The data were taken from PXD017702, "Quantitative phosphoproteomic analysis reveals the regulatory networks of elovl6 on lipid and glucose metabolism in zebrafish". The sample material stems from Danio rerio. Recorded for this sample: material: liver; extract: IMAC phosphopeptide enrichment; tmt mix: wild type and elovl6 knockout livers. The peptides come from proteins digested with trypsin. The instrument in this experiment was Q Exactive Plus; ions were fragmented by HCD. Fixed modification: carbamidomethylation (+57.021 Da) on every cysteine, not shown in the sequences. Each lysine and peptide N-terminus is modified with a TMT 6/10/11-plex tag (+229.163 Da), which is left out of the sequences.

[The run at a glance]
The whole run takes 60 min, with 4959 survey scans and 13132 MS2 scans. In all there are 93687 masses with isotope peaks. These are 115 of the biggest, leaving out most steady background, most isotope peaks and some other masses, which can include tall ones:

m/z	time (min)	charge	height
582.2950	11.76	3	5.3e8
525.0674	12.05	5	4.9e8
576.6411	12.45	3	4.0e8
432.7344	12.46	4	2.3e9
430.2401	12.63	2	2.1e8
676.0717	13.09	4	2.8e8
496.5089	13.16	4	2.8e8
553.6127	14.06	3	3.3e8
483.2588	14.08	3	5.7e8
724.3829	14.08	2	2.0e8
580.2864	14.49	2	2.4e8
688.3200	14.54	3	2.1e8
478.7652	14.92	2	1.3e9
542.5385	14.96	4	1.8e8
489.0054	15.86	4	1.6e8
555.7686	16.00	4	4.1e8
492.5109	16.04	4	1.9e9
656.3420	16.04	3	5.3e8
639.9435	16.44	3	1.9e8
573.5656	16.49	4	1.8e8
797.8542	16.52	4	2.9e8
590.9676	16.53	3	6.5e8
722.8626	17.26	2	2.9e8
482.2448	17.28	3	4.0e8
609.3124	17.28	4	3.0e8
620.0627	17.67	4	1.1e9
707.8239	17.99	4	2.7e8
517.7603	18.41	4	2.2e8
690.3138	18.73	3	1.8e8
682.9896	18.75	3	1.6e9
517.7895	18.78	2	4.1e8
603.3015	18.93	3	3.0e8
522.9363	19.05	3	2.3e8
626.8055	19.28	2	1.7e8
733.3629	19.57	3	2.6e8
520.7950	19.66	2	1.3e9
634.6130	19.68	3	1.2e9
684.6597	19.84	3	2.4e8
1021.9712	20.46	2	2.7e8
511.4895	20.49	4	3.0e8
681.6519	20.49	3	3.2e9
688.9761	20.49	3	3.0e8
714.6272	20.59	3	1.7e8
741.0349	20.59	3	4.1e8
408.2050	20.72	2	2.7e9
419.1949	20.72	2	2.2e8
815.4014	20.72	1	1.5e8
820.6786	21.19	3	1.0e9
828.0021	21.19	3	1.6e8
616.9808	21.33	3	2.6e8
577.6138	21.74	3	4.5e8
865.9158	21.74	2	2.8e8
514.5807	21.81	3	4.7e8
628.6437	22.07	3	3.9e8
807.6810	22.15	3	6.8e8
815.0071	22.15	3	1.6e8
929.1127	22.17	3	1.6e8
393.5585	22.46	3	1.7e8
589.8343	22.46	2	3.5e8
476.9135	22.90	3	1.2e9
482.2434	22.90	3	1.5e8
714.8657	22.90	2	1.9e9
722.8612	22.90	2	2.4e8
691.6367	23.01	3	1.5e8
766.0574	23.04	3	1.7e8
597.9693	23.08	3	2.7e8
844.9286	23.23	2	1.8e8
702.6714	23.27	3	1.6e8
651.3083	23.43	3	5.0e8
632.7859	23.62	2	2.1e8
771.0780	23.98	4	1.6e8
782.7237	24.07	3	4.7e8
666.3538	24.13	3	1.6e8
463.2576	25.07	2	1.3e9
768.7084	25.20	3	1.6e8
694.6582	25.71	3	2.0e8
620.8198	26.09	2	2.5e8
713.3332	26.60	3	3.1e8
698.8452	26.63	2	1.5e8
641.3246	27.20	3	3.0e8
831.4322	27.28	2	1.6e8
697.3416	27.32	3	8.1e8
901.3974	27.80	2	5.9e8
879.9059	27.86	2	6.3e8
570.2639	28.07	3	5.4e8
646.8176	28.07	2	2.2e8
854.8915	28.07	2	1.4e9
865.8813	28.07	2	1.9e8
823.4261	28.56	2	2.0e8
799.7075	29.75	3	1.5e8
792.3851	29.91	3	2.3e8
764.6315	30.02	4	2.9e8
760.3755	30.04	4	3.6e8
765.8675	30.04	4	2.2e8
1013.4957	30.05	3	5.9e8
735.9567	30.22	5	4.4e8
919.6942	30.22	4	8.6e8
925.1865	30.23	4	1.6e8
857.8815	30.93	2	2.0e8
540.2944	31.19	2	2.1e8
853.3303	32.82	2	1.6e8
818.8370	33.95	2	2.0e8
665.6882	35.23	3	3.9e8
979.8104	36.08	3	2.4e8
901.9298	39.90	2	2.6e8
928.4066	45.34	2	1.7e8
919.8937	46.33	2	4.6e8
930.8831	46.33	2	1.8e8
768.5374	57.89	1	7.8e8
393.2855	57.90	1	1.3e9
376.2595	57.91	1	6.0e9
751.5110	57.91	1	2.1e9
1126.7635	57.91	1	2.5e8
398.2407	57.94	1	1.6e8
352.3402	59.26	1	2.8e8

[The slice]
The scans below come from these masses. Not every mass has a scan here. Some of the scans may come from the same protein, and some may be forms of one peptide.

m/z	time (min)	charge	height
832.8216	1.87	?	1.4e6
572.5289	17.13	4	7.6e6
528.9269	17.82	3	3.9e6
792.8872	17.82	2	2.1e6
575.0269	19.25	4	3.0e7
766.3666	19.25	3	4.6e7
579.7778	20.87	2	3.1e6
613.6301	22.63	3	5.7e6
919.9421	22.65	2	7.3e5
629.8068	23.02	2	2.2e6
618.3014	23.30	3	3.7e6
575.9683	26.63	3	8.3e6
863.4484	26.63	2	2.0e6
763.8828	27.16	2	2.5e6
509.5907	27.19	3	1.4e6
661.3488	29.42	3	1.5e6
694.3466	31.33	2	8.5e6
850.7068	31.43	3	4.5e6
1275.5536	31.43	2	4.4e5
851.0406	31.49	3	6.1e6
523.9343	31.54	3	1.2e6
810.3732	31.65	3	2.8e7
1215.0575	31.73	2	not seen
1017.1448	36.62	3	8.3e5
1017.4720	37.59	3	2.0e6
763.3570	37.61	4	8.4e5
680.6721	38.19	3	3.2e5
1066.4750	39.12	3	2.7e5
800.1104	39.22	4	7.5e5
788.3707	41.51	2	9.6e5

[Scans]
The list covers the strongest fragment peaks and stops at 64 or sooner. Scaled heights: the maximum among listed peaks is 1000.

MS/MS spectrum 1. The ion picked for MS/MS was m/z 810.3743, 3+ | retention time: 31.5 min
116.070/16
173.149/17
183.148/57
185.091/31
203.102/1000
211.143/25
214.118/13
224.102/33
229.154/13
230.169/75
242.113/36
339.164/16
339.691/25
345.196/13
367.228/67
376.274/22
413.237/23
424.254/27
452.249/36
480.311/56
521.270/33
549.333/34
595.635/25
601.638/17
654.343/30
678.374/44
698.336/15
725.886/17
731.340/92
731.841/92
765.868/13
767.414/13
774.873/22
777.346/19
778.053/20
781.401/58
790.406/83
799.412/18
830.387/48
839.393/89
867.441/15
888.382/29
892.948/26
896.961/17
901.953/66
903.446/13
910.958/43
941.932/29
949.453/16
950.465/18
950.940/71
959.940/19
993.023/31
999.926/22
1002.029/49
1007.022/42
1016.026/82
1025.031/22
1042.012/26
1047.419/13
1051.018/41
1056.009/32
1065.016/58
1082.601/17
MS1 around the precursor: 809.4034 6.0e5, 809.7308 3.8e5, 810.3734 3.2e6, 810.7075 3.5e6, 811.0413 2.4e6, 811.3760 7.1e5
Proposed sequence: HLS[Phospho]ESS[Phospho]DSGKEPGSPLPS
Est. probability: 40%
Lower-ranked matches: HLS[Phospho]ES[Phospho]SDSGKEPGSPLPS (35%); HLS[Phospho]ESSDS[Phospho]GKEPGSPLPS (15%)
The fragments leave the site open.
Identified fragments, taking the likeliest candidate:
* 183.148 = PL-CO internal
* 185.091 = y2-H2O+
* 203.102 = y2+
* 211.143 = PL internal
* 224.102 = PGS-H2O internal
* 230.169 = cleaved tag
* 242.113 = PGS internal
* 339.164 = PGSP internal
* 339.691 = b4-H3PO4++
* 367.228 = b1+
* 413.237 = y4+
* 452.249 = PGSPL internal
* 480.311 = b2+
* 549.333 = b3-H3PO4+
* 654.343 = y7+
* 678.374 = b4-H3PO4+
* 774.873 = b10-H3PO4++
* 839.393 = b11-H3PO4++
* 888.382 = b11++
* 959.940 = b14-H3PO4++
* 999.926 = b14-H2O++
* 1065.016 = b16-H3PO4++

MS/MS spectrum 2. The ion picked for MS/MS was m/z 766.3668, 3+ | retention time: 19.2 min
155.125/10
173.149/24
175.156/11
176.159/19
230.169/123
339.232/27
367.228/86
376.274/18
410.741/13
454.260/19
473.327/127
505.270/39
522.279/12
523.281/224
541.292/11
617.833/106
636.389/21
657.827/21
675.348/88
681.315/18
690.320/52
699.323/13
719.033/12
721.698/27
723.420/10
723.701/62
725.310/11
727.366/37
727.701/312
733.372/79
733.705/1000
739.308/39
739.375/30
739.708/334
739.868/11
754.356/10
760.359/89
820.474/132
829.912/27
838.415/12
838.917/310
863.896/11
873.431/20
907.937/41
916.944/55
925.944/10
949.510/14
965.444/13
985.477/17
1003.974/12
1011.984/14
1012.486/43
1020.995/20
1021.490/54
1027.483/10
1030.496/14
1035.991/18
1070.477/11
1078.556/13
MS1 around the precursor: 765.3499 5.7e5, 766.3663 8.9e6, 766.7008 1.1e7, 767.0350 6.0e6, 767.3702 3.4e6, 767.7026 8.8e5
Proposed sequence: HSS[Phospho]PTEDREEPSYPK
Est. probability: 65%
Lower-ranked matches: HSSPT[Phospho]EDREEPSYPK (35%)
The fragments leave the site open.
Identified fragments, taking the likeliest candidate:
* 230.169 = cleaved tag
* 339.232 = a1+
* 367.228 = b1+
* 376.274 = y1+
* 410.741 = y5++
* 454.260 = b2+
* 473.327 = y2+
* 523.281 = b3-H3PO4+
* 617.833 = y8++
* 636.389 = y3+
* 675.348 = y9++
* 690.320 = b10-H3PO4++
* 723.420 = y4+
* 733.705 = parent-H3PO4+++
* 739.308 = b10++
* 739.868 = y10++
* 760.359 = parent-H2O+++
* 820.474 = y5+
* 829.912 = y12-H2O++
* 838.917 = y12++
* 863.896 = b13-H3PO4++
* 873.431 = y13-H3PO4++
* 916.944 = y14-H3PO4++
* 949.510 = y6+
* 965.444 = b7-H3PO4+
* 1078.556 = y7+

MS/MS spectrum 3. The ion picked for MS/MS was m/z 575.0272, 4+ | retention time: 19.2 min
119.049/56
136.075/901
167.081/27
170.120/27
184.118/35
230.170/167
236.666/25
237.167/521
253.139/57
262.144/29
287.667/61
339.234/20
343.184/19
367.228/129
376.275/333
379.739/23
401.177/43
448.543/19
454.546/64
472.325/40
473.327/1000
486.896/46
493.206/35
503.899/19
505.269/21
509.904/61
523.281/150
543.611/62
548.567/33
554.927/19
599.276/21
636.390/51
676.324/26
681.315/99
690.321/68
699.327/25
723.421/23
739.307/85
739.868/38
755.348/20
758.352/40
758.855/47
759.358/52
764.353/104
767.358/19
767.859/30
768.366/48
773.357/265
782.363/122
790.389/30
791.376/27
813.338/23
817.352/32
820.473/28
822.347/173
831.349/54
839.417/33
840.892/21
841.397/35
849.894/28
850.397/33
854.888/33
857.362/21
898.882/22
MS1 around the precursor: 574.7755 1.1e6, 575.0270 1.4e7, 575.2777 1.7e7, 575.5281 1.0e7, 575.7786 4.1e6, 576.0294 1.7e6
Proposed sequence: HSS[Phospho]PTEDREEPSYPK
Est. probability: 75%
Lower-ranked matches: HS[Phospho]SPTEDREEPSYPK (20%)
The fragments leave the site open.
Identified fragments, taking the likeliest candidate:
* 136.075 = Imm-Y
* 184.118 = b1++
* 230.170 = cleaved tag
* 237.167 = y2++
* 262.144 = b3-H3PO4++
* 339.234 = a1+
* 367.228 = b1+
* 376.275 = y1+
* 401.177 = b5-H2O++
* 473.327 = y2+
* 493.206 = b10+++
* 523.281 = b3-H3PO4+
* 599.276 = PTEDR internal
* 636.390 = y3+
* 690.321 = b10-H3PO4++
* 723.421 = y4+
* 739.307 = b10++
* 739.868 = y10++
* 782.363 = b12-H3PO4++
* 790.389 = y11++
* 820.473 = y5+
* 822.347 = b12-H2O++
* 831.349 = b12++

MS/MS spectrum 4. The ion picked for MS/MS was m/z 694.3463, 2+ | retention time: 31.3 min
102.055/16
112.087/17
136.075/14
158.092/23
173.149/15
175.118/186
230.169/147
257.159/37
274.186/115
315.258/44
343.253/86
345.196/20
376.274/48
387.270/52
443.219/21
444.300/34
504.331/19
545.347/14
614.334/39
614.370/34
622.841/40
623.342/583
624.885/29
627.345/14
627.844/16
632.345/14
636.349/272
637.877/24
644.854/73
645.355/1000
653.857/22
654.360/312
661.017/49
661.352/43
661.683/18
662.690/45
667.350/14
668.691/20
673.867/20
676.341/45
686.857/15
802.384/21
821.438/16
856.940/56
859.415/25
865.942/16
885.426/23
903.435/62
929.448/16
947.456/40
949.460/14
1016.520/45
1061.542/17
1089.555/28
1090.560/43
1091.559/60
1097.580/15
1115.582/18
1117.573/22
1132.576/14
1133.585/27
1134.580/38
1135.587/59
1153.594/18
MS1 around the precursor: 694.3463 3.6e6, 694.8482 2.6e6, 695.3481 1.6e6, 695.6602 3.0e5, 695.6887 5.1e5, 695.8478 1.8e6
Proposed sequence: LTTS[Phospho]CEIVR
Est. probability: 98%
Lower-ranked matches: -
Identified fragments:
* 102.055 = Imm-E
* 112.087 = Imm-R-NH3
* 158.092 = y1-NH3+
* 175.118 = y1+
* 230.169 = cleaved tag
* 257.159 = y2-NH3+
* 274.186 = y2+
* 315.258 = a1+
* 343.253 = b1+
* 387.270 = y3+
* 444.300 = b2+
* 545.347 = b3+
* 614.370 = b4-H3PO4+
* 645.355 = parent-H3PO4++
* 676.341 = y5+
* 903.435 = b6-H3PO4+
* 947.456 = y8-H3PO4+
* 1016.520 = b7-H3PO4+
* 1115.582 = b8-H3PO4+

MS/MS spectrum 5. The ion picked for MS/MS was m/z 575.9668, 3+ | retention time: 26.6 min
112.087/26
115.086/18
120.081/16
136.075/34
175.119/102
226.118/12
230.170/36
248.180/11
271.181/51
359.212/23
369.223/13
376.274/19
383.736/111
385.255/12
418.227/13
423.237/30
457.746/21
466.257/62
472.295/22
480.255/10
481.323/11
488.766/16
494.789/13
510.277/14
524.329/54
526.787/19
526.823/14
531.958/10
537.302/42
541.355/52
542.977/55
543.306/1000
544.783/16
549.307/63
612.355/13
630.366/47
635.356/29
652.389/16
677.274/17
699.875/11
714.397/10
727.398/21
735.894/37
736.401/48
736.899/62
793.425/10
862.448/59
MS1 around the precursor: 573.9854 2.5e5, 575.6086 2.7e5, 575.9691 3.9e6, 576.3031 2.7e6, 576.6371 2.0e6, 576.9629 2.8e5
Proposed sequence: EIASYS[Phospho]PQPIRR
Est. probability: 99%
Lower-ranked matches: -
Identified fragments:
* 112.087 = Imm-R-NH3
* 136.075 = Imm-Y
* 175.119 = y1+
* 226.118 = PQ internal
* 230.170 = cleaved tag
* 271.181 = y4++
* 359.212 = b1+
* 383.736 = y6++
* 472.295 = b2+
* 524.329 = y4-NH3+
* 541.355 = y4+
* 543.306 = parent-H3PO4+++
* 612.355 = b4-H2O+
* 630.366 = b4+
* 635.356 = y11-H3PO4++
* 652.389 = y5-NH3+
* 727.398 = b11-H3PO4++
* 793.425 = b5+
* 862.448 = b6-H3PO4+

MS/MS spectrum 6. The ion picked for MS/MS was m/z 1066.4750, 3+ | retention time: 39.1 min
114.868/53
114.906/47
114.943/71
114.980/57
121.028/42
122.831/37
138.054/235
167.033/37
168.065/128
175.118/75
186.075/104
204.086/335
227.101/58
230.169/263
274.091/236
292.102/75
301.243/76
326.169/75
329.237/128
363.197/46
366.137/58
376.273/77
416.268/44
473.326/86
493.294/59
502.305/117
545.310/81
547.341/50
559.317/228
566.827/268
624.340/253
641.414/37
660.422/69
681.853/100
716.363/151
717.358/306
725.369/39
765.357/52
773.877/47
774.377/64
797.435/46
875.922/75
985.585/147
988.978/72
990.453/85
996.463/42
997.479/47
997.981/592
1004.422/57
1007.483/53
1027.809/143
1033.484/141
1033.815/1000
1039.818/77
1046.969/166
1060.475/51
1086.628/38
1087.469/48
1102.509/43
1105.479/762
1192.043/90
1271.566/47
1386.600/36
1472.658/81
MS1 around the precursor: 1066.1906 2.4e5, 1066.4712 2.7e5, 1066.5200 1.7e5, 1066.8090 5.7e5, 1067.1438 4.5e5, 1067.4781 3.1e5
Proposed sequence: VSEGDGSEDPFGFDS[Phospho]DDESKPVTSR
Est. probability: 95%
Lower-ranked matches: -
Identified fragments:
* 175.118 = y1+
* 230.169 = cleaved tag
* 301.243 = a1+
* 329.237 = b1+
* 363.197 = y3+
* 416.268 = b2+
* 502.305 = y7++
* 545.310 = b3+
* 559.317 = y5+
* 566.827 = y8++
* 624.340 = y9++
* 641.414 = SKPV internal
* 681.853 = y10++
* 716.363 = y11-H3PO4++
* 717.358 = b5+
* 765.357 = y11++
* 773.877 = y12-H3PO4++
* 774.377 = b6+
* 875.922 = y14-H3PO4++
* 990.453 = b8+
* 997.981 = y16-H3PO4++
* 1033.815 = parent-H3PO4+++
* 1046.969 = y16++
* 1060.475 = parent-H2O+++
* 1087.469 = b9-H2O+
* 1105.479 = b9+
* 1192.043 = y20-H3PO4++

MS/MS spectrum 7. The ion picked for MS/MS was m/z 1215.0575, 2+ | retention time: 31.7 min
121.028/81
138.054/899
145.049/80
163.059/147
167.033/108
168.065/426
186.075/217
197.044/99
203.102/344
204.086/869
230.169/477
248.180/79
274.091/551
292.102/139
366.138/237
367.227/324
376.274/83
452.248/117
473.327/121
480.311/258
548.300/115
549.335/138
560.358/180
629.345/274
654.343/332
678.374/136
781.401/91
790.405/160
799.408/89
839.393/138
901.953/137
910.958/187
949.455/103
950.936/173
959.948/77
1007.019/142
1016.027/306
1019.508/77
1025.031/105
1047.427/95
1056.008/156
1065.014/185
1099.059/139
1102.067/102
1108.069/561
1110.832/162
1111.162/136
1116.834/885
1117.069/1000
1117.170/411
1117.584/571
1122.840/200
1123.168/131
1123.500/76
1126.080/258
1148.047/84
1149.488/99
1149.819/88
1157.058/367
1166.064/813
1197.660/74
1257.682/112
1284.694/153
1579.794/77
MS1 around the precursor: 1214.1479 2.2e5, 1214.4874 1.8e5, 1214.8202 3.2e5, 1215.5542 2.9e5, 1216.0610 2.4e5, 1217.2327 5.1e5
Proposed sequence: HLS[Phospho]ESS[Phospho]DSGKEPGSPLPS
Est. probability: 45%
Lower-ranked matches: HLS[Phospho]ES[Phospho]SDSGKEPGSPLPS (35%); HLSES[Phospho]S[Phospho]DSGKEPGSPLPS (15%)
The fragments leave the site open.
Identified fragments, taking the likeliest candidate:
* 203.102 = y2+
* 230.169 = cleaved tag
* 367.227 = b1+
* 480.311 = b2+
* 549.335 = b3-H3PO4+
* 654.343 = y7+
* 678.374 = b4-H3PO4+
* 839.393 = b11-H3PO4++
* 959.948 = b14-H3PO4++
* 1047.427 = b7-H3PO4+
* 1065.014 = b16-H3PO4++
* 1166.064 = parent-H3PO4++
* 1197.660 = y10+
* 1284.694 = y11+

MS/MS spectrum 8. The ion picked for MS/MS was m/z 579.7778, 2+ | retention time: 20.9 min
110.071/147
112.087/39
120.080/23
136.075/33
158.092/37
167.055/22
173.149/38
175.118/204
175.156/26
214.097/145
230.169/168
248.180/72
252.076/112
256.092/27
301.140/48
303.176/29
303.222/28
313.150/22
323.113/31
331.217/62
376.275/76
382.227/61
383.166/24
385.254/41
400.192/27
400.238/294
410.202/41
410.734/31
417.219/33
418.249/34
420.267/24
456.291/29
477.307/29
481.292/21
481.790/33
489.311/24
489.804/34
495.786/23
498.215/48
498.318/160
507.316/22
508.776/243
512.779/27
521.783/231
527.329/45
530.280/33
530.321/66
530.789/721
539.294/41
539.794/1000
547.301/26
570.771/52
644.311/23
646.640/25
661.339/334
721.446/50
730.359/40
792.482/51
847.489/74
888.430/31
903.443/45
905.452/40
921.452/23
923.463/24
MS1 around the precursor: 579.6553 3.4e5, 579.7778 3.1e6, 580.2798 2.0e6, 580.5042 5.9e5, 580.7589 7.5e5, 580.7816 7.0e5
Proposed sequence: TS[Phospho]PFNQR
Est. probability: 70%
Lower-ranked matches: other (30%)
Identified fragments:
* 112.087 = Imm-R-NH3
* 120.080 = Imm-F
* 158.092 = y1-NH3+
* 175.118 = y1+
* 230.169 = cleaved tag
* 303.176 = y2+
* 303.222 = a1+
* 331.217 = b1+
* 400.192 = y3-NH3+
* 400.238 = b2-H3PO4+
* 417.219 = y3+
* 498.215 = b2+
* 530.789 = parent-H3PO4++
* 570.771 = parent-H2O++
* 644.311 = y5-NH3+
* 661.339 = y5+
* 730.359 = y6-H3PO4+

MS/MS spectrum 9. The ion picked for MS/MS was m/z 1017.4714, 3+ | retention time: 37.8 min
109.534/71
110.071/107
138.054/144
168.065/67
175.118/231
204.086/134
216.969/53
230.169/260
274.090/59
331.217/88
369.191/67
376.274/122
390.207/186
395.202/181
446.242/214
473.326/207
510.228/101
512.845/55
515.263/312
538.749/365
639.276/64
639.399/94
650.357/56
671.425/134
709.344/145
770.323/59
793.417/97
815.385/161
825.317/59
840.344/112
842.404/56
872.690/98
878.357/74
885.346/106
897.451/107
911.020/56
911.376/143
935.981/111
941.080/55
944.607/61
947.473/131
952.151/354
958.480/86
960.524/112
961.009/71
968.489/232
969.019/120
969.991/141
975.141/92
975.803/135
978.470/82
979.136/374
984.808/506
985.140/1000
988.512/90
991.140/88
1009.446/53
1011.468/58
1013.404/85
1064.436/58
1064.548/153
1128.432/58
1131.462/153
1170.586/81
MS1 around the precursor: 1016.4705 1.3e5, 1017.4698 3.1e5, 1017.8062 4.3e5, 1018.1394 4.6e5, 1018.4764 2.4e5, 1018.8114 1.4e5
Proposed sequence: TDS[Phospho]PN[Deamidated]GSLPSTPKS[Phospho]DSELLDSQR
Est. probability: 90%
Lower-ranked matches: -
Identified fragments:
* 175.118 = y1+
* 230.169 = cleaved tag
* 331.217 = b1+
* 390.207 = y3+
* 446.242 = b2+
* 515.263 = b3-H3PO4+
* 793.417 = y12-H3PO4++
* 825.317 = b5+
* 842.404 = y12++
* 935.981 = y15-H3PO4++
* 947.473 = y8+
* 984.808 = parent-H3PO4+++
* 985.140 = parent-H3PO4+++ 13C
* 1011.468 = parent-H2O+++
* 1064.436 = b8-H2O+
* 1064.548 = y18-H3PO4++
* 1170.586 = y20-H3PO4++

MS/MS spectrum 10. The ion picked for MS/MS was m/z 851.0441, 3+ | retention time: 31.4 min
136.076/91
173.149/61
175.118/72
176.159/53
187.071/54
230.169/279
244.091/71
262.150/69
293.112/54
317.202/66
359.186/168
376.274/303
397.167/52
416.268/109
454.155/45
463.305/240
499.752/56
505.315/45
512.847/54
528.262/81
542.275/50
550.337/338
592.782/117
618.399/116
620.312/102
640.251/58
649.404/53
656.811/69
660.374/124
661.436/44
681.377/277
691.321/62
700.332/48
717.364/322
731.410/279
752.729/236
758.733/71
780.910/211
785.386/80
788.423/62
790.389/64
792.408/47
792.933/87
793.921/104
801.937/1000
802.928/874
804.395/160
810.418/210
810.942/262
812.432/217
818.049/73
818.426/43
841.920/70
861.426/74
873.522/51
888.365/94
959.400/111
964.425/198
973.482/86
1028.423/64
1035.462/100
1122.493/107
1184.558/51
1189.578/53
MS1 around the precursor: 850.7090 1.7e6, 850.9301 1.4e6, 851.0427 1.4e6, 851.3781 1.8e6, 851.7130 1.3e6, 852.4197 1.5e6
Proposed sequence: TLSEATS[Phospho]DGEQSACSPPNFSR via the M+1 peak
Est. probability: 65%
Lower-ranked matches: TLSEAT[Phospho]SDGEQSACSPPNFSR via the M+1 peak (30%)
The fragments leave the site open.
Identified fragments, taking the likeliest candidate:
* 175.118 = y1+
* 230.169 = cleaved tag
* 262.150 = y2+
* 359.186 = y6++
* 620.312 = y5+
* 660.374 = b4+
* 700.332 = y6-NH3+
* 717.364 = y6+
* 731.410 = b5+
* 804.395 = y7+
* 818.049 = parent-H3PO4+++
* 964.425 = y8+
* 1035.462 = y9+
* 1122.493 = y10+

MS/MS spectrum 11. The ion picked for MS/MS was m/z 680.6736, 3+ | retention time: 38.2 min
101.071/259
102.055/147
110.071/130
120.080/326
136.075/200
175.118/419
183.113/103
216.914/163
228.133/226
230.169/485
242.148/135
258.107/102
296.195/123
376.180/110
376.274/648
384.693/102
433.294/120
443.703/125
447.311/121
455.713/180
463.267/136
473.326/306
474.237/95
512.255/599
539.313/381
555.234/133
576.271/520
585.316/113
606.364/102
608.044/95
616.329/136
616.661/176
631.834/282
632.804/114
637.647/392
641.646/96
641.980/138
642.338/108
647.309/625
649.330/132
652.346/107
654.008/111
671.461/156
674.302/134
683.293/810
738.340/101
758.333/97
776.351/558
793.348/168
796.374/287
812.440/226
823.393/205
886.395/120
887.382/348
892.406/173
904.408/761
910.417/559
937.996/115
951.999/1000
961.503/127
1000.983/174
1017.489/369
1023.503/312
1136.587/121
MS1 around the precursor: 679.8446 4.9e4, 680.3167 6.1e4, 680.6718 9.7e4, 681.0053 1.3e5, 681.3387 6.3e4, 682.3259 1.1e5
Proposed sequence: ST[Phospho]GQINLLQEAGTNER
Est. probability: 50%
Lower-ranked matches: S[Phospho]TGQINLLQEAGTNER (45%)
The fragments leave the site open.
Identified fragments, taking the likeliest candidate:
* 101.071 = Imm-Q
* 102.055 = Imm-E
* 175.118 = y1+
* 228.133 = IN internal
* 230.169 = cleaved tag
* 242.148 = QI internal
* 258.107 = QE internal
* 443.703 = y8-H2O++
* 555.234 = b3+
* 576.271 = y5+
* 585.316 = b4-H3PO4+
* 647.309 = y6+
* 683.293 = b4+
* 758.333 = y7-H2O+
* 776.351 = y7+
* 796.374 = b5+
* 812.440 = b6-H3PO4+
* 886.395 = y8-H2O+
* 887.382 = y8-NH3+
* 892.406 = b6-H2O+
* 904.408 = y8+
* 910.417 = b6+
* 1017.489 = y9+
* 1023.503 = b7+
* 1136.587 = b8+

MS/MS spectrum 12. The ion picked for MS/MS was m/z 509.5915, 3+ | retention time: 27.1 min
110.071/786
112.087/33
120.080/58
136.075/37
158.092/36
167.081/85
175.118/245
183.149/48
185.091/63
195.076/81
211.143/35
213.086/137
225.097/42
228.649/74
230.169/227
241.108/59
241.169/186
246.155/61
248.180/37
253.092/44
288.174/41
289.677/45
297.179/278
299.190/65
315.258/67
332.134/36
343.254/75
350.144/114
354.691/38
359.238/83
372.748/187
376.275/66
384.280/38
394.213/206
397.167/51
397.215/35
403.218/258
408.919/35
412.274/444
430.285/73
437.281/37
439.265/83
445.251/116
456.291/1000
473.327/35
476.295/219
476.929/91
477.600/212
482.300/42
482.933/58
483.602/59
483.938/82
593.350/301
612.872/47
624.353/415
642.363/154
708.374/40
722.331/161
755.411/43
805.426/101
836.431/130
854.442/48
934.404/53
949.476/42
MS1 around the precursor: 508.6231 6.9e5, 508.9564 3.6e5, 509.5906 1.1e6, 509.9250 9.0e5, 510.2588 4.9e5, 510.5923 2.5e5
Proposed sequence: LS[Phospho]PDPDHPLAR
Est. probability: 99%
Lower-ranked matches: -
Identified fragments:
* 110.071 = Imm-H
* 112.087 = Imm-R-NH3
* 158.092 = y1-NH3+
* 175.118 = y1+
* 183.149 = PL-CO internal
* 185.091 = PD-CO internal
* 211.143 = PL internal
* 213.086 = PD internal
* 225.097 = DH-CO internal
* 228.649 = y4++
* 230.169 = cleaved tag
* 246.155 = y2+
* 253.092 = DH internal
* 297.179 = y5++
* 315.258 = a1+
* 343.254 = b1+
* 350.144 = PDH internal
* 354.691 = y6++
* 359.238 = y3+
* 394.213 = y7-H2O++
* 403.218 = y7++
* 412.274 = b2-H3PO4+
* 439.265 = y4-NH3+
* 456.291 = y4+
* 476.929 = parent-H3PO4+++
* 593.350 = y5+
* 624.353 = b4-H3PO4+
* 708.374 = y6+
* 722.331 = b4+
* 805.426 = y7+
* 836.431 = b6-H3PO4+
* 934.404 = b6+

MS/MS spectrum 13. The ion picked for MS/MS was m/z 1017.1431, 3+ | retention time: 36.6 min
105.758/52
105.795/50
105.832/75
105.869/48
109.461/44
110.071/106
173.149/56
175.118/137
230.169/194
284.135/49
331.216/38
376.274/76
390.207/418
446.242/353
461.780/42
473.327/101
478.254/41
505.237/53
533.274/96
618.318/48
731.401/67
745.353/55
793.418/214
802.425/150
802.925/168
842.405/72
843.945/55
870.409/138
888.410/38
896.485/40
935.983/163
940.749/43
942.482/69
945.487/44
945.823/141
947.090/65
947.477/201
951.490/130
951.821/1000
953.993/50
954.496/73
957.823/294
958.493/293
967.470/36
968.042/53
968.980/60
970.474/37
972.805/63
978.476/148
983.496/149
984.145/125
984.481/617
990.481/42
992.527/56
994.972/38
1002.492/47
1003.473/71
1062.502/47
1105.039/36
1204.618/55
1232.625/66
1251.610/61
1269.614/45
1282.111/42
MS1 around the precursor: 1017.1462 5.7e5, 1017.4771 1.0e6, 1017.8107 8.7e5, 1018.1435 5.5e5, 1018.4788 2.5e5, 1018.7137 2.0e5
Relative to scan 9, the neutral mass is about 0.98 Da lighter. Shared peaks include scan 9's b1+, b2+, y1+, y3+, y8+ and y12++.
Proposed sequence: TDSPNGS[Phospho]LPSTPKS[Phospho]DSELLDSQR
Est. probability: 70%
Lower-ranked matches: TDSPNGS[Phospho]LPST[Phospho]PKSDSELLDSQR (20%)
The fragments leave the site open.
Identified fragments, taking the likeliest candidate:
* 175.118 = y1+
* 230.169 = cleaved tag
* 331.216 = b1+
* 390.207 = y3+
* 446.242 = b2+
* 505.237 = y4+
* 533.274 = b3+
* 618.318 = y5+
* 731.401 = y6+
* 793.418 = y12-H3PO4++
* 842.405 = y12++
* 843.945 = y13-H3PO4++
* 870.409 = b7-H3PO4+
* 935.983 = y15-H3PO4++
* 947.477 = y8+
* 983.496 = b8-H3PO4+
* 984.481 = parent-H3PO4+++
* 992.527 = y16-H3PO4++
* 1062.502 = y9+

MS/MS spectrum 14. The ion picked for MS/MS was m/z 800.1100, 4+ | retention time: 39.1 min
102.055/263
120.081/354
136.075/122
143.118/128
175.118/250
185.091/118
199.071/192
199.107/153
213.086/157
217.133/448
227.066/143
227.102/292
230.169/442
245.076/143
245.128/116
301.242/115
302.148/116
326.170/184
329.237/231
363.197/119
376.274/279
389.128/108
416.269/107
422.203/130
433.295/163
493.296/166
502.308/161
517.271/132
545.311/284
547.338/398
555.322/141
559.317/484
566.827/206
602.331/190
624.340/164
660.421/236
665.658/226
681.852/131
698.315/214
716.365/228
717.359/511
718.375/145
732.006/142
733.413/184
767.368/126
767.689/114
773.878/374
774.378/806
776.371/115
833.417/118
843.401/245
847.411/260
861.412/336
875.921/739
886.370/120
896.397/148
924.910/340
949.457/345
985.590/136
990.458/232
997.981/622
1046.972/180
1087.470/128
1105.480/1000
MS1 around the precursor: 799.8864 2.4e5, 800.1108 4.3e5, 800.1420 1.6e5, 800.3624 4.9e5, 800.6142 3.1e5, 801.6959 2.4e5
Same neutral mass as scan 6, at another charge and at about the same time. The peaks in common include that scan's y1+, y3+, y5+, y7++, y8++, y9++, y10++ and y16++.
Proposed sequence: VSEGDGSEDPFGFDS[Phospho]DDESKPVTSR
Est. probability: 99%
Lower-ranked matches: -
Identified fragments:
* 102.055 = Imm-E
* 120.081 = Imm-F
* 175.118 = y1+
* 185.091 = DP-CO internal
* 213.086 = DP internal
* 217.133 = PF-CO internal
* 227.066 = ED-H2O internal
* 230.169 = cleaved tag
* 245.076 = ED internal
* 245.128 = PF internal
* 301.242 = a1+
* 302.148 = PFG internal
* 329.237 = b1+
* 363.197 = y3+
* 389.128 = SEGD internal
* 416.269 = b2+
* 493.296 = y7-H2O++
* 502.308 = y7++
* 545.311 = b3+
* 559.317 = y5+
* 566.827 = y8++
* 602.331 = b4+
* 624.340 = y9++
* 681.852 = y10++
* 698.315 = y16+++
* 716.365 = y11-H3PO4++
* 717.359 = b5+
* 773.878 = y12-H3PO4++
* 774.378 = b6+
* 833.417 = a7+
* 843.401 = b7-H2O+
* 847.411 = y13-H3PO4++
* 861.412 = b7+
* 875.921 = y14-H3PO4++
* 896.397 = y13++
* 924.910 = y14++
* 949.457 = y15-H3PO4++
* 985.590 = y7-H2O+
* 990.458 = b8+
* 997.981 = y16-H3PO4++
* 1046.972 = y16++
* 1087.470 = b9-H2O+
* 1105.480 = b9+

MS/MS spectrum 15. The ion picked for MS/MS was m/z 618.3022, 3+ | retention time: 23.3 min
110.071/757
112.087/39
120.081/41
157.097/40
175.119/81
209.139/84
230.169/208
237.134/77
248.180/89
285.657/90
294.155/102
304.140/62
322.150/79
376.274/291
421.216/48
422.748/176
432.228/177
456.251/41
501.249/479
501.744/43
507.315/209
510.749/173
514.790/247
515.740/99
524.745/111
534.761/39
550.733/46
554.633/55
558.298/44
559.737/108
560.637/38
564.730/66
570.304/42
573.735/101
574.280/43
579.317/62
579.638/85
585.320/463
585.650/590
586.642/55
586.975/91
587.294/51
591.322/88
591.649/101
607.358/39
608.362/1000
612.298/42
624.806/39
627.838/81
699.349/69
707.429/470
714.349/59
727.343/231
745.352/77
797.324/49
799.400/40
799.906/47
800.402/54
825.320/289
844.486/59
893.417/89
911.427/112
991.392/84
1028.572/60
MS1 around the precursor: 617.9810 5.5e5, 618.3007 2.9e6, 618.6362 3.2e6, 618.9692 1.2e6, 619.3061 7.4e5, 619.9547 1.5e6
Proposed sequence: SDS[Phospho]PEPSHVTMK
Est. probability: 99%
Lower-ranked matches: -
Identified fragments:
* 110.071 = Imm-H
* 209.139 = HV-CO internal
* 230.169 = cleaved tag
* 237.134 = HV internal
* 304.140 = PSH-H2O internal
* 322.150 = PSH internal
* 376.274 = y1+
* 421.216 = PSHV internal
* 422.748 = y5++
* 432.228 = b2+
* 501.249 = b3-H3PO4+
* 507.315 = y2+
* 514.790 = y7++
* 524.745 = b8-H3PO4++
* 564.730 = b8-H2O++
* 570.304 = y8-H2O++
* 573.735 = b8++
* 574.280 = b9-H3PO4++
* 579.317 = y8++
* 608.362 = y3+
* 612.298 = parent-H2O+++
* 624.806 = b10-H3PO4++
* 627.838 = y9++
* 707.429 = y4+
* 727.343 = b5-H3PO4+
* 797.324 = a5+
* 825.320 = b5+
* 844.486 = y5+
* 911.427 = b7-H3PO4+
* 991.392 = b7-H2O+
* 1028.572 = y7+

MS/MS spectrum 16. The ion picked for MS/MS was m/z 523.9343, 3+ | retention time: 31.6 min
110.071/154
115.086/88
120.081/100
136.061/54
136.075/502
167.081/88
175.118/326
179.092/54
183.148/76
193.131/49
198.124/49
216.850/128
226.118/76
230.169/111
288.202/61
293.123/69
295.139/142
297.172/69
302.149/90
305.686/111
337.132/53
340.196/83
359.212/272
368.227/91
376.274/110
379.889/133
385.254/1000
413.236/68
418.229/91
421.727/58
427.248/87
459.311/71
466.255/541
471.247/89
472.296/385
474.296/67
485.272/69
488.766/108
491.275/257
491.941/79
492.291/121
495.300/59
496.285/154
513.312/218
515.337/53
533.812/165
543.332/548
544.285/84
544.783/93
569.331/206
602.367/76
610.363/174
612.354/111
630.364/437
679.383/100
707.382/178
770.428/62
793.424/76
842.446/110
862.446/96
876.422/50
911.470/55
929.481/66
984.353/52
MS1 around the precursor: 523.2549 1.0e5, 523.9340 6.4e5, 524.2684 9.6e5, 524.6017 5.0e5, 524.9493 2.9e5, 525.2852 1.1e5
Against scan 5, the neutral mass is about 156.10 Da lighter. Recurring here: that scan's b1+, b2+, b4+, b5+ and y1+. Moved by the same mass, divided by the ion's charge: scan 5's y4+ to 385.254 (y3+ here), y4++ to 193.131 (y3++ here), y6++ to 305.686 (y5++ here).
Proposed sequence: EIASYS[Phospho]PQPIR
Est. probability: 99%
Lower-ranked matches: -
Identified fragments:
* 136.075 = Imm-Y
* 175.118 = y1+
* 193.131 = y3++
* 198.124 = PQ-CO internal
* 226.118 = PQ internal
* 230.169 = cleaved tag
* 288.202 = y2+
* 297.172 = y5-NH3++
* 305.686 = y5++
* 340.196 = y6-H3PO4++
* 359.212 = b1+
* 368.227 = y3-NH3+
* 385.254 = y3+
* 421.727 = y7-H3PO4++
* 472.296 = b2+
* 491.275 = parent-H3PO4+++
* 495.300 = y4-H2O+
* 496.285 = y4-NH3+
* 513.312 = y4+
* 515.337 = a3+
* 543.332 = b3+
* 602.367 = a4+
* 610.363 = y5+
* 612.354 = b4-H2O+
* 630.364 = b4+
* 679.383 = y6-H3PO4+
* 793.424 = b5+
* 842.446 = y7-H3PO4+
* 862.446 = b6-H3PO4+
* 929.481 = y8-H3PO4+

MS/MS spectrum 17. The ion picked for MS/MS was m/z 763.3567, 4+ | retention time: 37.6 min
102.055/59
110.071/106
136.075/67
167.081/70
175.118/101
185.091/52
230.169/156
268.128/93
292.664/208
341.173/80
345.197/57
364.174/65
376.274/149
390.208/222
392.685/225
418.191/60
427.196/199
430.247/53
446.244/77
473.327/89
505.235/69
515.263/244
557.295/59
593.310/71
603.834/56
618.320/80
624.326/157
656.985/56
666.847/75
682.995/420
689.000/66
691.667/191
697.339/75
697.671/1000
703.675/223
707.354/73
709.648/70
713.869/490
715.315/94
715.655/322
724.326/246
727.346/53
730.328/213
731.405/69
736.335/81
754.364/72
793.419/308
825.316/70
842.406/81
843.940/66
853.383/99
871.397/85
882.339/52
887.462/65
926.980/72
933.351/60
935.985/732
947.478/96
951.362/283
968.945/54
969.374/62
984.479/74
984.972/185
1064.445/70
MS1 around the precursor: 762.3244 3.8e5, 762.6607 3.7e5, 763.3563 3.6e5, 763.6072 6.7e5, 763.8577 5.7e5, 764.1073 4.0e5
The same neutral mass as scan 9, in a different charge state and at about the same time. Shared peaks include scan 9's b2+, b5+, y1+, y3+, y8+ and y12++.
Proposed sequence: TDS[Phospho]PN[Deamidated]GSLPSTPKS[Phospho]DSELLDSQR
Est. probability: 90%
Lower-ranked matches: -
Identified fragments:
* 102.055 = Imm-E
* 175.118 = y1+
* 230.169 = cleaved tag
* 390.208 = y3+
* 446.244 = b2+
* 505.235 = y4+
* 515.263 = b3-H3PO4+
* 618.320 = y5+
* 656.985 = y15+++
* 727.346 = b5-H3PO4+
* 731.405 = y6+
* 793.419 = y12-H3PO4++
* 825.316 = b5+
* 842.406 = y12++
* 843.940 = y13-H3PO4++
* 871.397 = b7-H3PO4+
* 882.339 = b6+
* 887.462 = y14-H3PO4++
* 935.985 = y15-H3PO4++
* 947.478 = y8+
* 951.362 = b7-H2O+
* 969.374 = b7+
* 984.479 = b8-H3PO4+
* 984.972 = y15++
* 1064.445 = b8-H2O+

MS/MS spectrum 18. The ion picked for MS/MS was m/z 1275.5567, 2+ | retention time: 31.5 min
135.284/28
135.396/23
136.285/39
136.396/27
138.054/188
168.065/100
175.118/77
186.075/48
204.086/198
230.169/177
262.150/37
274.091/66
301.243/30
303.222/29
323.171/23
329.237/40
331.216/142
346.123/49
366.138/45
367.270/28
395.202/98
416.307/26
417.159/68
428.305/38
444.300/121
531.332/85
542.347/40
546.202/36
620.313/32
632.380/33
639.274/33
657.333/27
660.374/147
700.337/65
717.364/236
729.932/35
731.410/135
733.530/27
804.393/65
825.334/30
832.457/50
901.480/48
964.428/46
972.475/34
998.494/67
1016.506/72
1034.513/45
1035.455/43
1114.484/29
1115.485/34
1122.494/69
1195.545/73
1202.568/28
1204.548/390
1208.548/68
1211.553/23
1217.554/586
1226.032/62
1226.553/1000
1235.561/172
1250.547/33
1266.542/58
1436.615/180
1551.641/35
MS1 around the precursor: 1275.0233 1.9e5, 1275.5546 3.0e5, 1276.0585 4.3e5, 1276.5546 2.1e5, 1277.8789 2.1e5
Proposed sequence: TLSEATS[Phospho]DGEQSACSPPNFSR
Est. probability: 98%
Lower-ranked matches: -
Identified fragments:
* 175.118 = y1+
* 230.169 = cleaved tag
* 262.150 = y2+
* 303.222 = a1+
* 331.216 = b1+
* 416.307 = a2+
* 444.300 = b2+
* 531.332 = b3+
* 620.313 = y5+
* 632.380 = a4+
* 660.374 = b4+
* 700.337 = y6-NH3+
* 717.364 = y6+
* 731.410 = b5+
* 804.393 = y7+
* 832.457 = b6+
* 901.480 = b7-H3PO4+
* 964.428 = y8+
* 1016.506 = b8-H3PO4+
* 1035.455 = y9+
* 1114.484 = b8+
* 1115.485 = b8+ 13C
* 1122.494 = y10+
* 1202.568 = b10-H3PO4+
* 1226.553 = parent-H3PO4++
* 1250.547 = y11+
* 1266.542 = parent-H2O++
* 1436.615 = y13+
* 1551.641 = y14+

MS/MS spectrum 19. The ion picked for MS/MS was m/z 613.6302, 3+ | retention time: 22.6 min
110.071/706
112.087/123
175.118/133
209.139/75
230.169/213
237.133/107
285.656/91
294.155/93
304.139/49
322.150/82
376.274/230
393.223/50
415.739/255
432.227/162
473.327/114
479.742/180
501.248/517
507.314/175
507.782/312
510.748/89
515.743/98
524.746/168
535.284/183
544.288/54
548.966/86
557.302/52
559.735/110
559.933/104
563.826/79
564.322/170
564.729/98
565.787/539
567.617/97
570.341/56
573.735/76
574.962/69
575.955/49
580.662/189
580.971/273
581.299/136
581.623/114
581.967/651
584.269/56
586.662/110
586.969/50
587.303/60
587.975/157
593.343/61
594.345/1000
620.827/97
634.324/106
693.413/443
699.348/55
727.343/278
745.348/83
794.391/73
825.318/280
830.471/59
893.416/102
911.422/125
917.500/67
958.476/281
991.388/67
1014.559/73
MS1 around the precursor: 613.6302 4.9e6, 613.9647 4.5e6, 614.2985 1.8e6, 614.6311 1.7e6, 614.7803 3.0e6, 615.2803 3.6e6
Proposed sequence: SDS[Phospho]PEPSHVSMK
Est. probability: 99%
Lower-ranked matches: -
Identified fragments:
* 110.071 = Imm-H
* 209.139 = HV-CO internal
* 230.169 = cleaved tag
* 237.133 = HV internal
* 304.139 = PSH-H2O internal
* 322.150 = PSH internal
* 376.274 = y1+
* 415.739 = y5++
* 432.227 = b2+
* 501.248 = b3-H3PO4+
* 507.314 = y2+
* 507.782 = y7++
* 524.746 = b8-H3PO4++
* 564.729 = b8-H2O++
* 573.735 = b8++
* 580.971 = parent-H3PO4+++
* 594.345 = y3+
* 620.827 = y9++
* 693.413 = y4+
* 727.343 = b5-H3PO4+
* 825.318 = b5+
* 830.471 = y5+
* 911.422 = b7-H3PO4+
* 917.500 = y6+
* 991.388 = b7-H2O+
* 1014.559 = y7+

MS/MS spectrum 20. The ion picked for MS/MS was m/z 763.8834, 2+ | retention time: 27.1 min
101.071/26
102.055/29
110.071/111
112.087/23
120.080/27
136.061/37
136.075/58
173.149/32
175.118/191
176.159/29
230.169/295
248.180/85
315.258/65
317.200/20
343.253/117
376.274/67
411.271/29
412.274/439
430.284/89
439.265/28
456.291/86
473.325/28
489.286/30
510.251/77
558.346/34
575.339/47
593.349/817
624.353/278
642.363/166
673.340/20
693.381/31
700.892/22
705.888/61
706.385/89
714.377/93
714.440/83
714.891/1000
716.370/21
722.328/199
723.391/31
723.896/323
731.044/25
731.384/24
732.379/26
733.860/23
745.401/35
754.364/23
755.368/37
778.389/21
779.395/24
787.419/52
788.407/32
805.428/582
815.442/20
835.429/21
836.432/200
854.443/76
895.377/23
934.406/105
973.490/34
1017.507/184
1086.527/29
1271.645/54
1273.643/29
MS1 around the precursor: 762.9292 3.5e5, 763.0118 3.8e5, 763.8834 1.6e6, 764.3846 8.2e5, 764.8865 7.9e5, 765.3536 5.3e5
The same neutral mass as scan 12, in a different charge state and at about the same time. The peaks in common include that scan's b1+, b4+, b6+, y1+, y4+, y5+ and y7+.
Proposed sequence: LS[Phospho]PDPDHPLAR
Est. probability: 99%
Lower-ranked matches: -
Identified fragments:
* 110.071 = Imm-H
* 112.087 = Imm-R-NH3
* 175.118 = y1+
* 230.169 = cleaved tag
* 315.258 = a1+
* 343.253 = b1+
* 412.274 = b2-H3PO4+
* 439.265 = y4-NH3+
* 456.291 = y4+
* 510.251 = b2+
* 593.349 = y5+
* 624.353 = b4-H3PO4+
* 714.891 = parent-H3PO4++
* 722.328 = b4+
* 755.368 = parent-NH3++
* 787.419 = y7-H2O+
* 788.407 = y7-NH3+
* 805.428 = y7+
* 836.432 = b6-H3PO4+
* 934.406 = b6+
* 973.490 = b7-H3PO4+
* 1017.507 = y9+
* 1086.527 = y10-H3PO4+

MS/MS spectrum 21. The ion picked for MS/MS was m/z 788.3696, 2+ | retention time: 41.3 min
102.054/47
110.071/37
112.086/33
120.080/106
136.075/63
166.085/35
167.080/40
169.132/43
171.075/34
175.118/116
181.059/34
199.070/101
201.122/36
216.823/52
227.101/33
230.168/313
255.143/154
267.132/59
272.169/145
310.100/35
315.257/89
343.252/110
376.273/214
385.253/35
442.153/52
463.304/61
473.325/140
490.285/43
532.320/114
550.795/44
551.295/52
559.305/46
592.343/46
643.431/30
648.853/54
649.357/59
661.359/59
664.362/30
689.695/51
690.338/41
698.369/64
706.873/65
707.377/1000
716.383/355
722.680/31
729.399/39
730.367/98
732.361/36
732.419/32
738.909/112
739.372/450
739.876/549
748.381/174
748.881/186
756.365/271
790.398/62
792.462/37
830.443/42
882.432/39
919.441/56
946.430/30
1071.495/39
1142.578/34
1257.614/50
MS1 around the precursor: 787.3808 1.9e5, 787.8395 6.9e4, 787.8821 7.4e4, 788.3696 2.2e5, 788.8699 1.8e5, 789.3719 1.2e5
Proposed sequence: LM[Oxidation]S[Phospho]EEEFLPR
Est. probability: 99%
Lower-ranked matches: -
Identified fragments:
* 102.054 = Imm-E
* 112.086 = Imm-R-NH3
* 120.080 = Imm-F
* 175.118 = y1+
* 230.168 = cleaved tag
* 255.143 = y2-NH3+
* 272.169 = y2+
* 315.257 = a1+
* 343.252 = b1+
* 385.253 = y3+
* 490.285 = b2+
* 532.320 = y4+
* 559.305 = b3-H3PO4+
* 661.359 = y5+
* 739.372 = parent-H3PO4++
* 739.876 = parent-H3PO4++ 13C
* 756.365 = parent-CH4SO++
* 790.398 = y6+
* 919.441 = y7+
* 946.430 = b6-H3PO4+

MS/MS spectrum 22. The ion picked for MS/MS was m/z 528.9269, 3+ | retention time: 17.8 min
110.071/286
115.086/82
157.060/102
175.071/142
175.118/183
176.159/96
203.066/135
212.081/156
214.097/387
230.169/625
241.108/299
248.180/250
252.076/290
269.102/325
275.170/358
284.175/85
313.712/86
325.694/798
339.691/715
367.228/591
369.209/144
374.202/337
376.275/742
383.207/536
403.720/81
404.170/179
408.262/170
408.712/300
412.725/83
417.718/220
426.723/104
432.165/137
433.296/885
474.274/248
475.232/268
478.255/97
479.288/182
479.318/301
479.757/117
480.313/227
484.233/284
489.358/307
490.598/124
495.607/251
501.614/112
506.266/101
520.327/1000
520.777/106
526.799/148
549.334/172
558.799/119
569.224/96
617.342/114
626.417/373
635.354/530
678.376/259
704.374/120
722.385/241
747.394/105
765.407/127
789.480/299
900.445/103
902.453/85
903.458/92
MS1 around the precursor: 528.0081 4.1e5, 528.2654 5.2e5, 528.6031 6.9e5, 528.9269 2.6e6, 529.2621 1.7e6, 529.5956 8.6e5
Proposed sequence: HLS[Phospho]ESSDSGK
Est. probability: 95%
Lower-ranked matches: -
Identified fragments:
* 110.071 = Imm-H
* 157.060 = SS-H2O internal
* 175.071 = SS internal
* 203.066 = SD internal
* 230.169 = cleaved tag
* 275.170 = b3-H3PO4++
* 339.691 = b4-H3PO4++
* 367.228 = b1+
* 376.275 = y1+
* 383.207 = b5-H3PO4++
* 426.723 = b6-H3PO4++
* 433.296 = y2+
* 480.313 = b2+
* 484.233 = b7-H3PO4++
* 520.327 = y3+
* 549.334 = b3-H3PO4+
* 617.342 = y4-H2O+
* 635.354 = y4+
* 678.376 = b4-H3PO4+
* 704.374 = y5-H2O+
* 722.385 = y5+
* 765.407 = b5-H3PO4+

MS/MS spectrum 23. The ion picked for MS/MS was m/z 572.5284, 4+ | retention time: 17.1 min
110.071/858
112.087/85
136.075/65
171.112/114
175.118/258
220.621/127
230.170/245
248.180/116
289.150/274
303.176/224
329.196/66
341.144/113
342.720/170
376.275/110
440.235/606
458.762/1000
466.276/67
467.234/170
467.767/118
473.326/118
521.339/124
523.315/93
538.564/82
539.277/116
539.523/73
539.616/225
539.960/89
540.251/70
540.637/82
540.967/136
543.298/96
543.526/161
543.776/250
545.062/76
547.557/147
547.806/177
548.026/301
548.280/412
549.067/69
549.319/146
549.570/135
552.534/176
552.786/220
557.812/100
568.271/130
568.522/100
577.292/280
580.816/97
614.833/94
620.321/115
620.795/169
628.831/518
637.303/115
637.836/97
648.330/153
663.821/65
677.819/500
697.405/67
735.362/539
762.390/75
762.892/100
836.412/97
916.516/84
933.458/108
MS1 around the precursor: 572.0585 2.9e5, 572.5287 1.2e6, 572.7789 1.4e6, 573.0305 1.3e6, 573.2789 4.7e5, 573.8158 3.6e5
Proposed sequence: none found

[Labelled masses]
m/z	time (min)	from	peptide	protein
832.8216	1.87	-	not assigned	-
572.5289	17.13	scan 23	not assigned	-
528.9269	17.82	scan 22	HLS[Phospho]ESSDSGK	ppdpfa
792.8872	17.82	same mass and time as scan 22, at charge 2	HLS[Phospho]ESSDSGK	ppdpfa
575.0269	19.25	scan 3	HSS[Phospho]PTEDREEPSYPK (site uncertain)	map3k4
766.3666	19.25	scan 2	HSS[Phospho]PTEDREEPSYPK (site uncertain)	map3k4
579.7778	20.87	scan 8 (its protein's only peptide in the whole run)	TS[Phospho]PFNQR (uncertain)	toporsa, if the peptide is right (rests on one peptide)
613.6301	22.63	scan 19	SDS[Phospho]PEPSHVSMK	si:ch211-181d7.2
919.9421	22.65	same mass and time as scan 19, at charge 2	SDS[Phospho]PEPSHVSMK	si:ch211-181d7.2
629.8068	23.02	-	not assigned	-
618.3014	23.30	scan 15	SDS[Phospho]PEPSHVTMK	si:ch211-181d7.2
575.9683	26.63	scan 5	EIASYS[Phospho]PQPIRR	tmc5
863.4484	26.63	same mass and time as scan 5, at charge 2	EIASYS[Phospho]PQPIRR	tmc5
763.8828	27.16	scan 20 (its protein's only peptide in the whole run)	LS[Phospho]PDPDHPLAR	RNA-binding protein MEX3B (A0AC58I1W5) (rests on one peptide)
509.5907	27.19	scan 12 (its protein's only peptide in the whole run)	LS[Phospho]PDPDHPLAR	RNA-binding protein MEX3B (A0AC58I1W5) (rests on one peptide)
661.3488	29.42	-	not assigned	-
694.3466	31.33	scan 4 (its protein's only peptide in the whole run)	LTTS[Phospho]CEIVR	igfbp2b (rests on one peptide)
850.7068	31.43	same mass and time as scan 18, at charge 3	TLSEATS[Phospho]DGEQSACSPPNFSR	map3k4
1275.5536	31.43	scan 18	TLSEATS[Phospho]DGEQSACSPPNFSR	map3k4
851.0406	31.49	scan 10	TLSEATS[Phospho]DGEQSACSPPNFSR via the M+1 peak (site uncertain)	map3k4
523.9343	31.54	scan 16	EIASYS[Phospho]PQPIR	tmc5
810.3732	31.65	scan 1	HLS[Phospho]ESS[Phospho]DSGKEPGSPLPS (site uncertain)	ppdpfa
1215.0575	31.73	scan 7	HLS[Phospho]ESS[Phospho]DSGKEPGSPLPS (site uncertain)	ppdpfa
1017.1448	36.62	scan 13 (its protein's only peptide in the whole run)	TDSPNGS[Phospho]LPSTPKS[Phospho]DSELLDSQR (site uncertain)	lpin1a (rests on one peptide)
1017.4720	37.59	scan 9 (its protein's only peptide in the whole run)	TDS[Phospho]PN[Deamidated]GSLPSTPKS[Phospho]DSELLDSQR	lpin1a (rests on one peptide)
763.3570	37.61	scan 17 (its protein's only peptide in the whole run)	TDS[Phospho]PN[Deamidated]GSLPSTPKS[Phospho]DSELLDSQR	lpin1a (rests on one peptide)
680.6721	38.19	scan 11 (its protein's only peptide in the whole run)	ST[Phospho]GQINLLQEAGTNER (site uncertain)	fryb (rests on one peptide)
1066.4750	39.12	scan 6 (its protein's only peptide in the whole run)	VSEGDGSEDPFGFDS[Phospho]DDESKPVTSR	waplb (rests on one peptide)
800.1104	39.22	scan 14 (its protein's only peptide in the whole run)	VSEGDGSEDPFGFDS[Phospho]DDESKPVTSR	waplb (rests on one peptide)
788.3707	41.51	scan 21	LM[Oxidation]S[Phospho]EEEFLPR	map3k4

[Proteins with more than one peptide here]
- Scans 1, 7 and 22: 2 peptides of Pancreatic progenitor cell differentiation and proliferation factor A (ppdpfa, Q6PFP3). These scans cover residues 100-117 of its 117 residues.
- Scans 2, 3, 10, 18 and 21: 3 peptides of Mitogen-activated protein kinase kinase kinase 4 (map3k4, A0A0R4IK63). These scans cover residues 423-453 and 1183-1197 of its 1540 residues.
- Scans 5 and 16: 2 peptides of Transmembrane channel-like protein (tmc5, E7FDU7). These scans cover residues 643-654 of its 685 residues.
- Scans 15 and 19: 2 peptides of NACHT, LRR and PYD domains-containing protein 3 isoform X1 (si:ch211-181d7.2, A0A8M6YSM0). These scans cover residues 59-70 and 170-181 of its 1068 residues.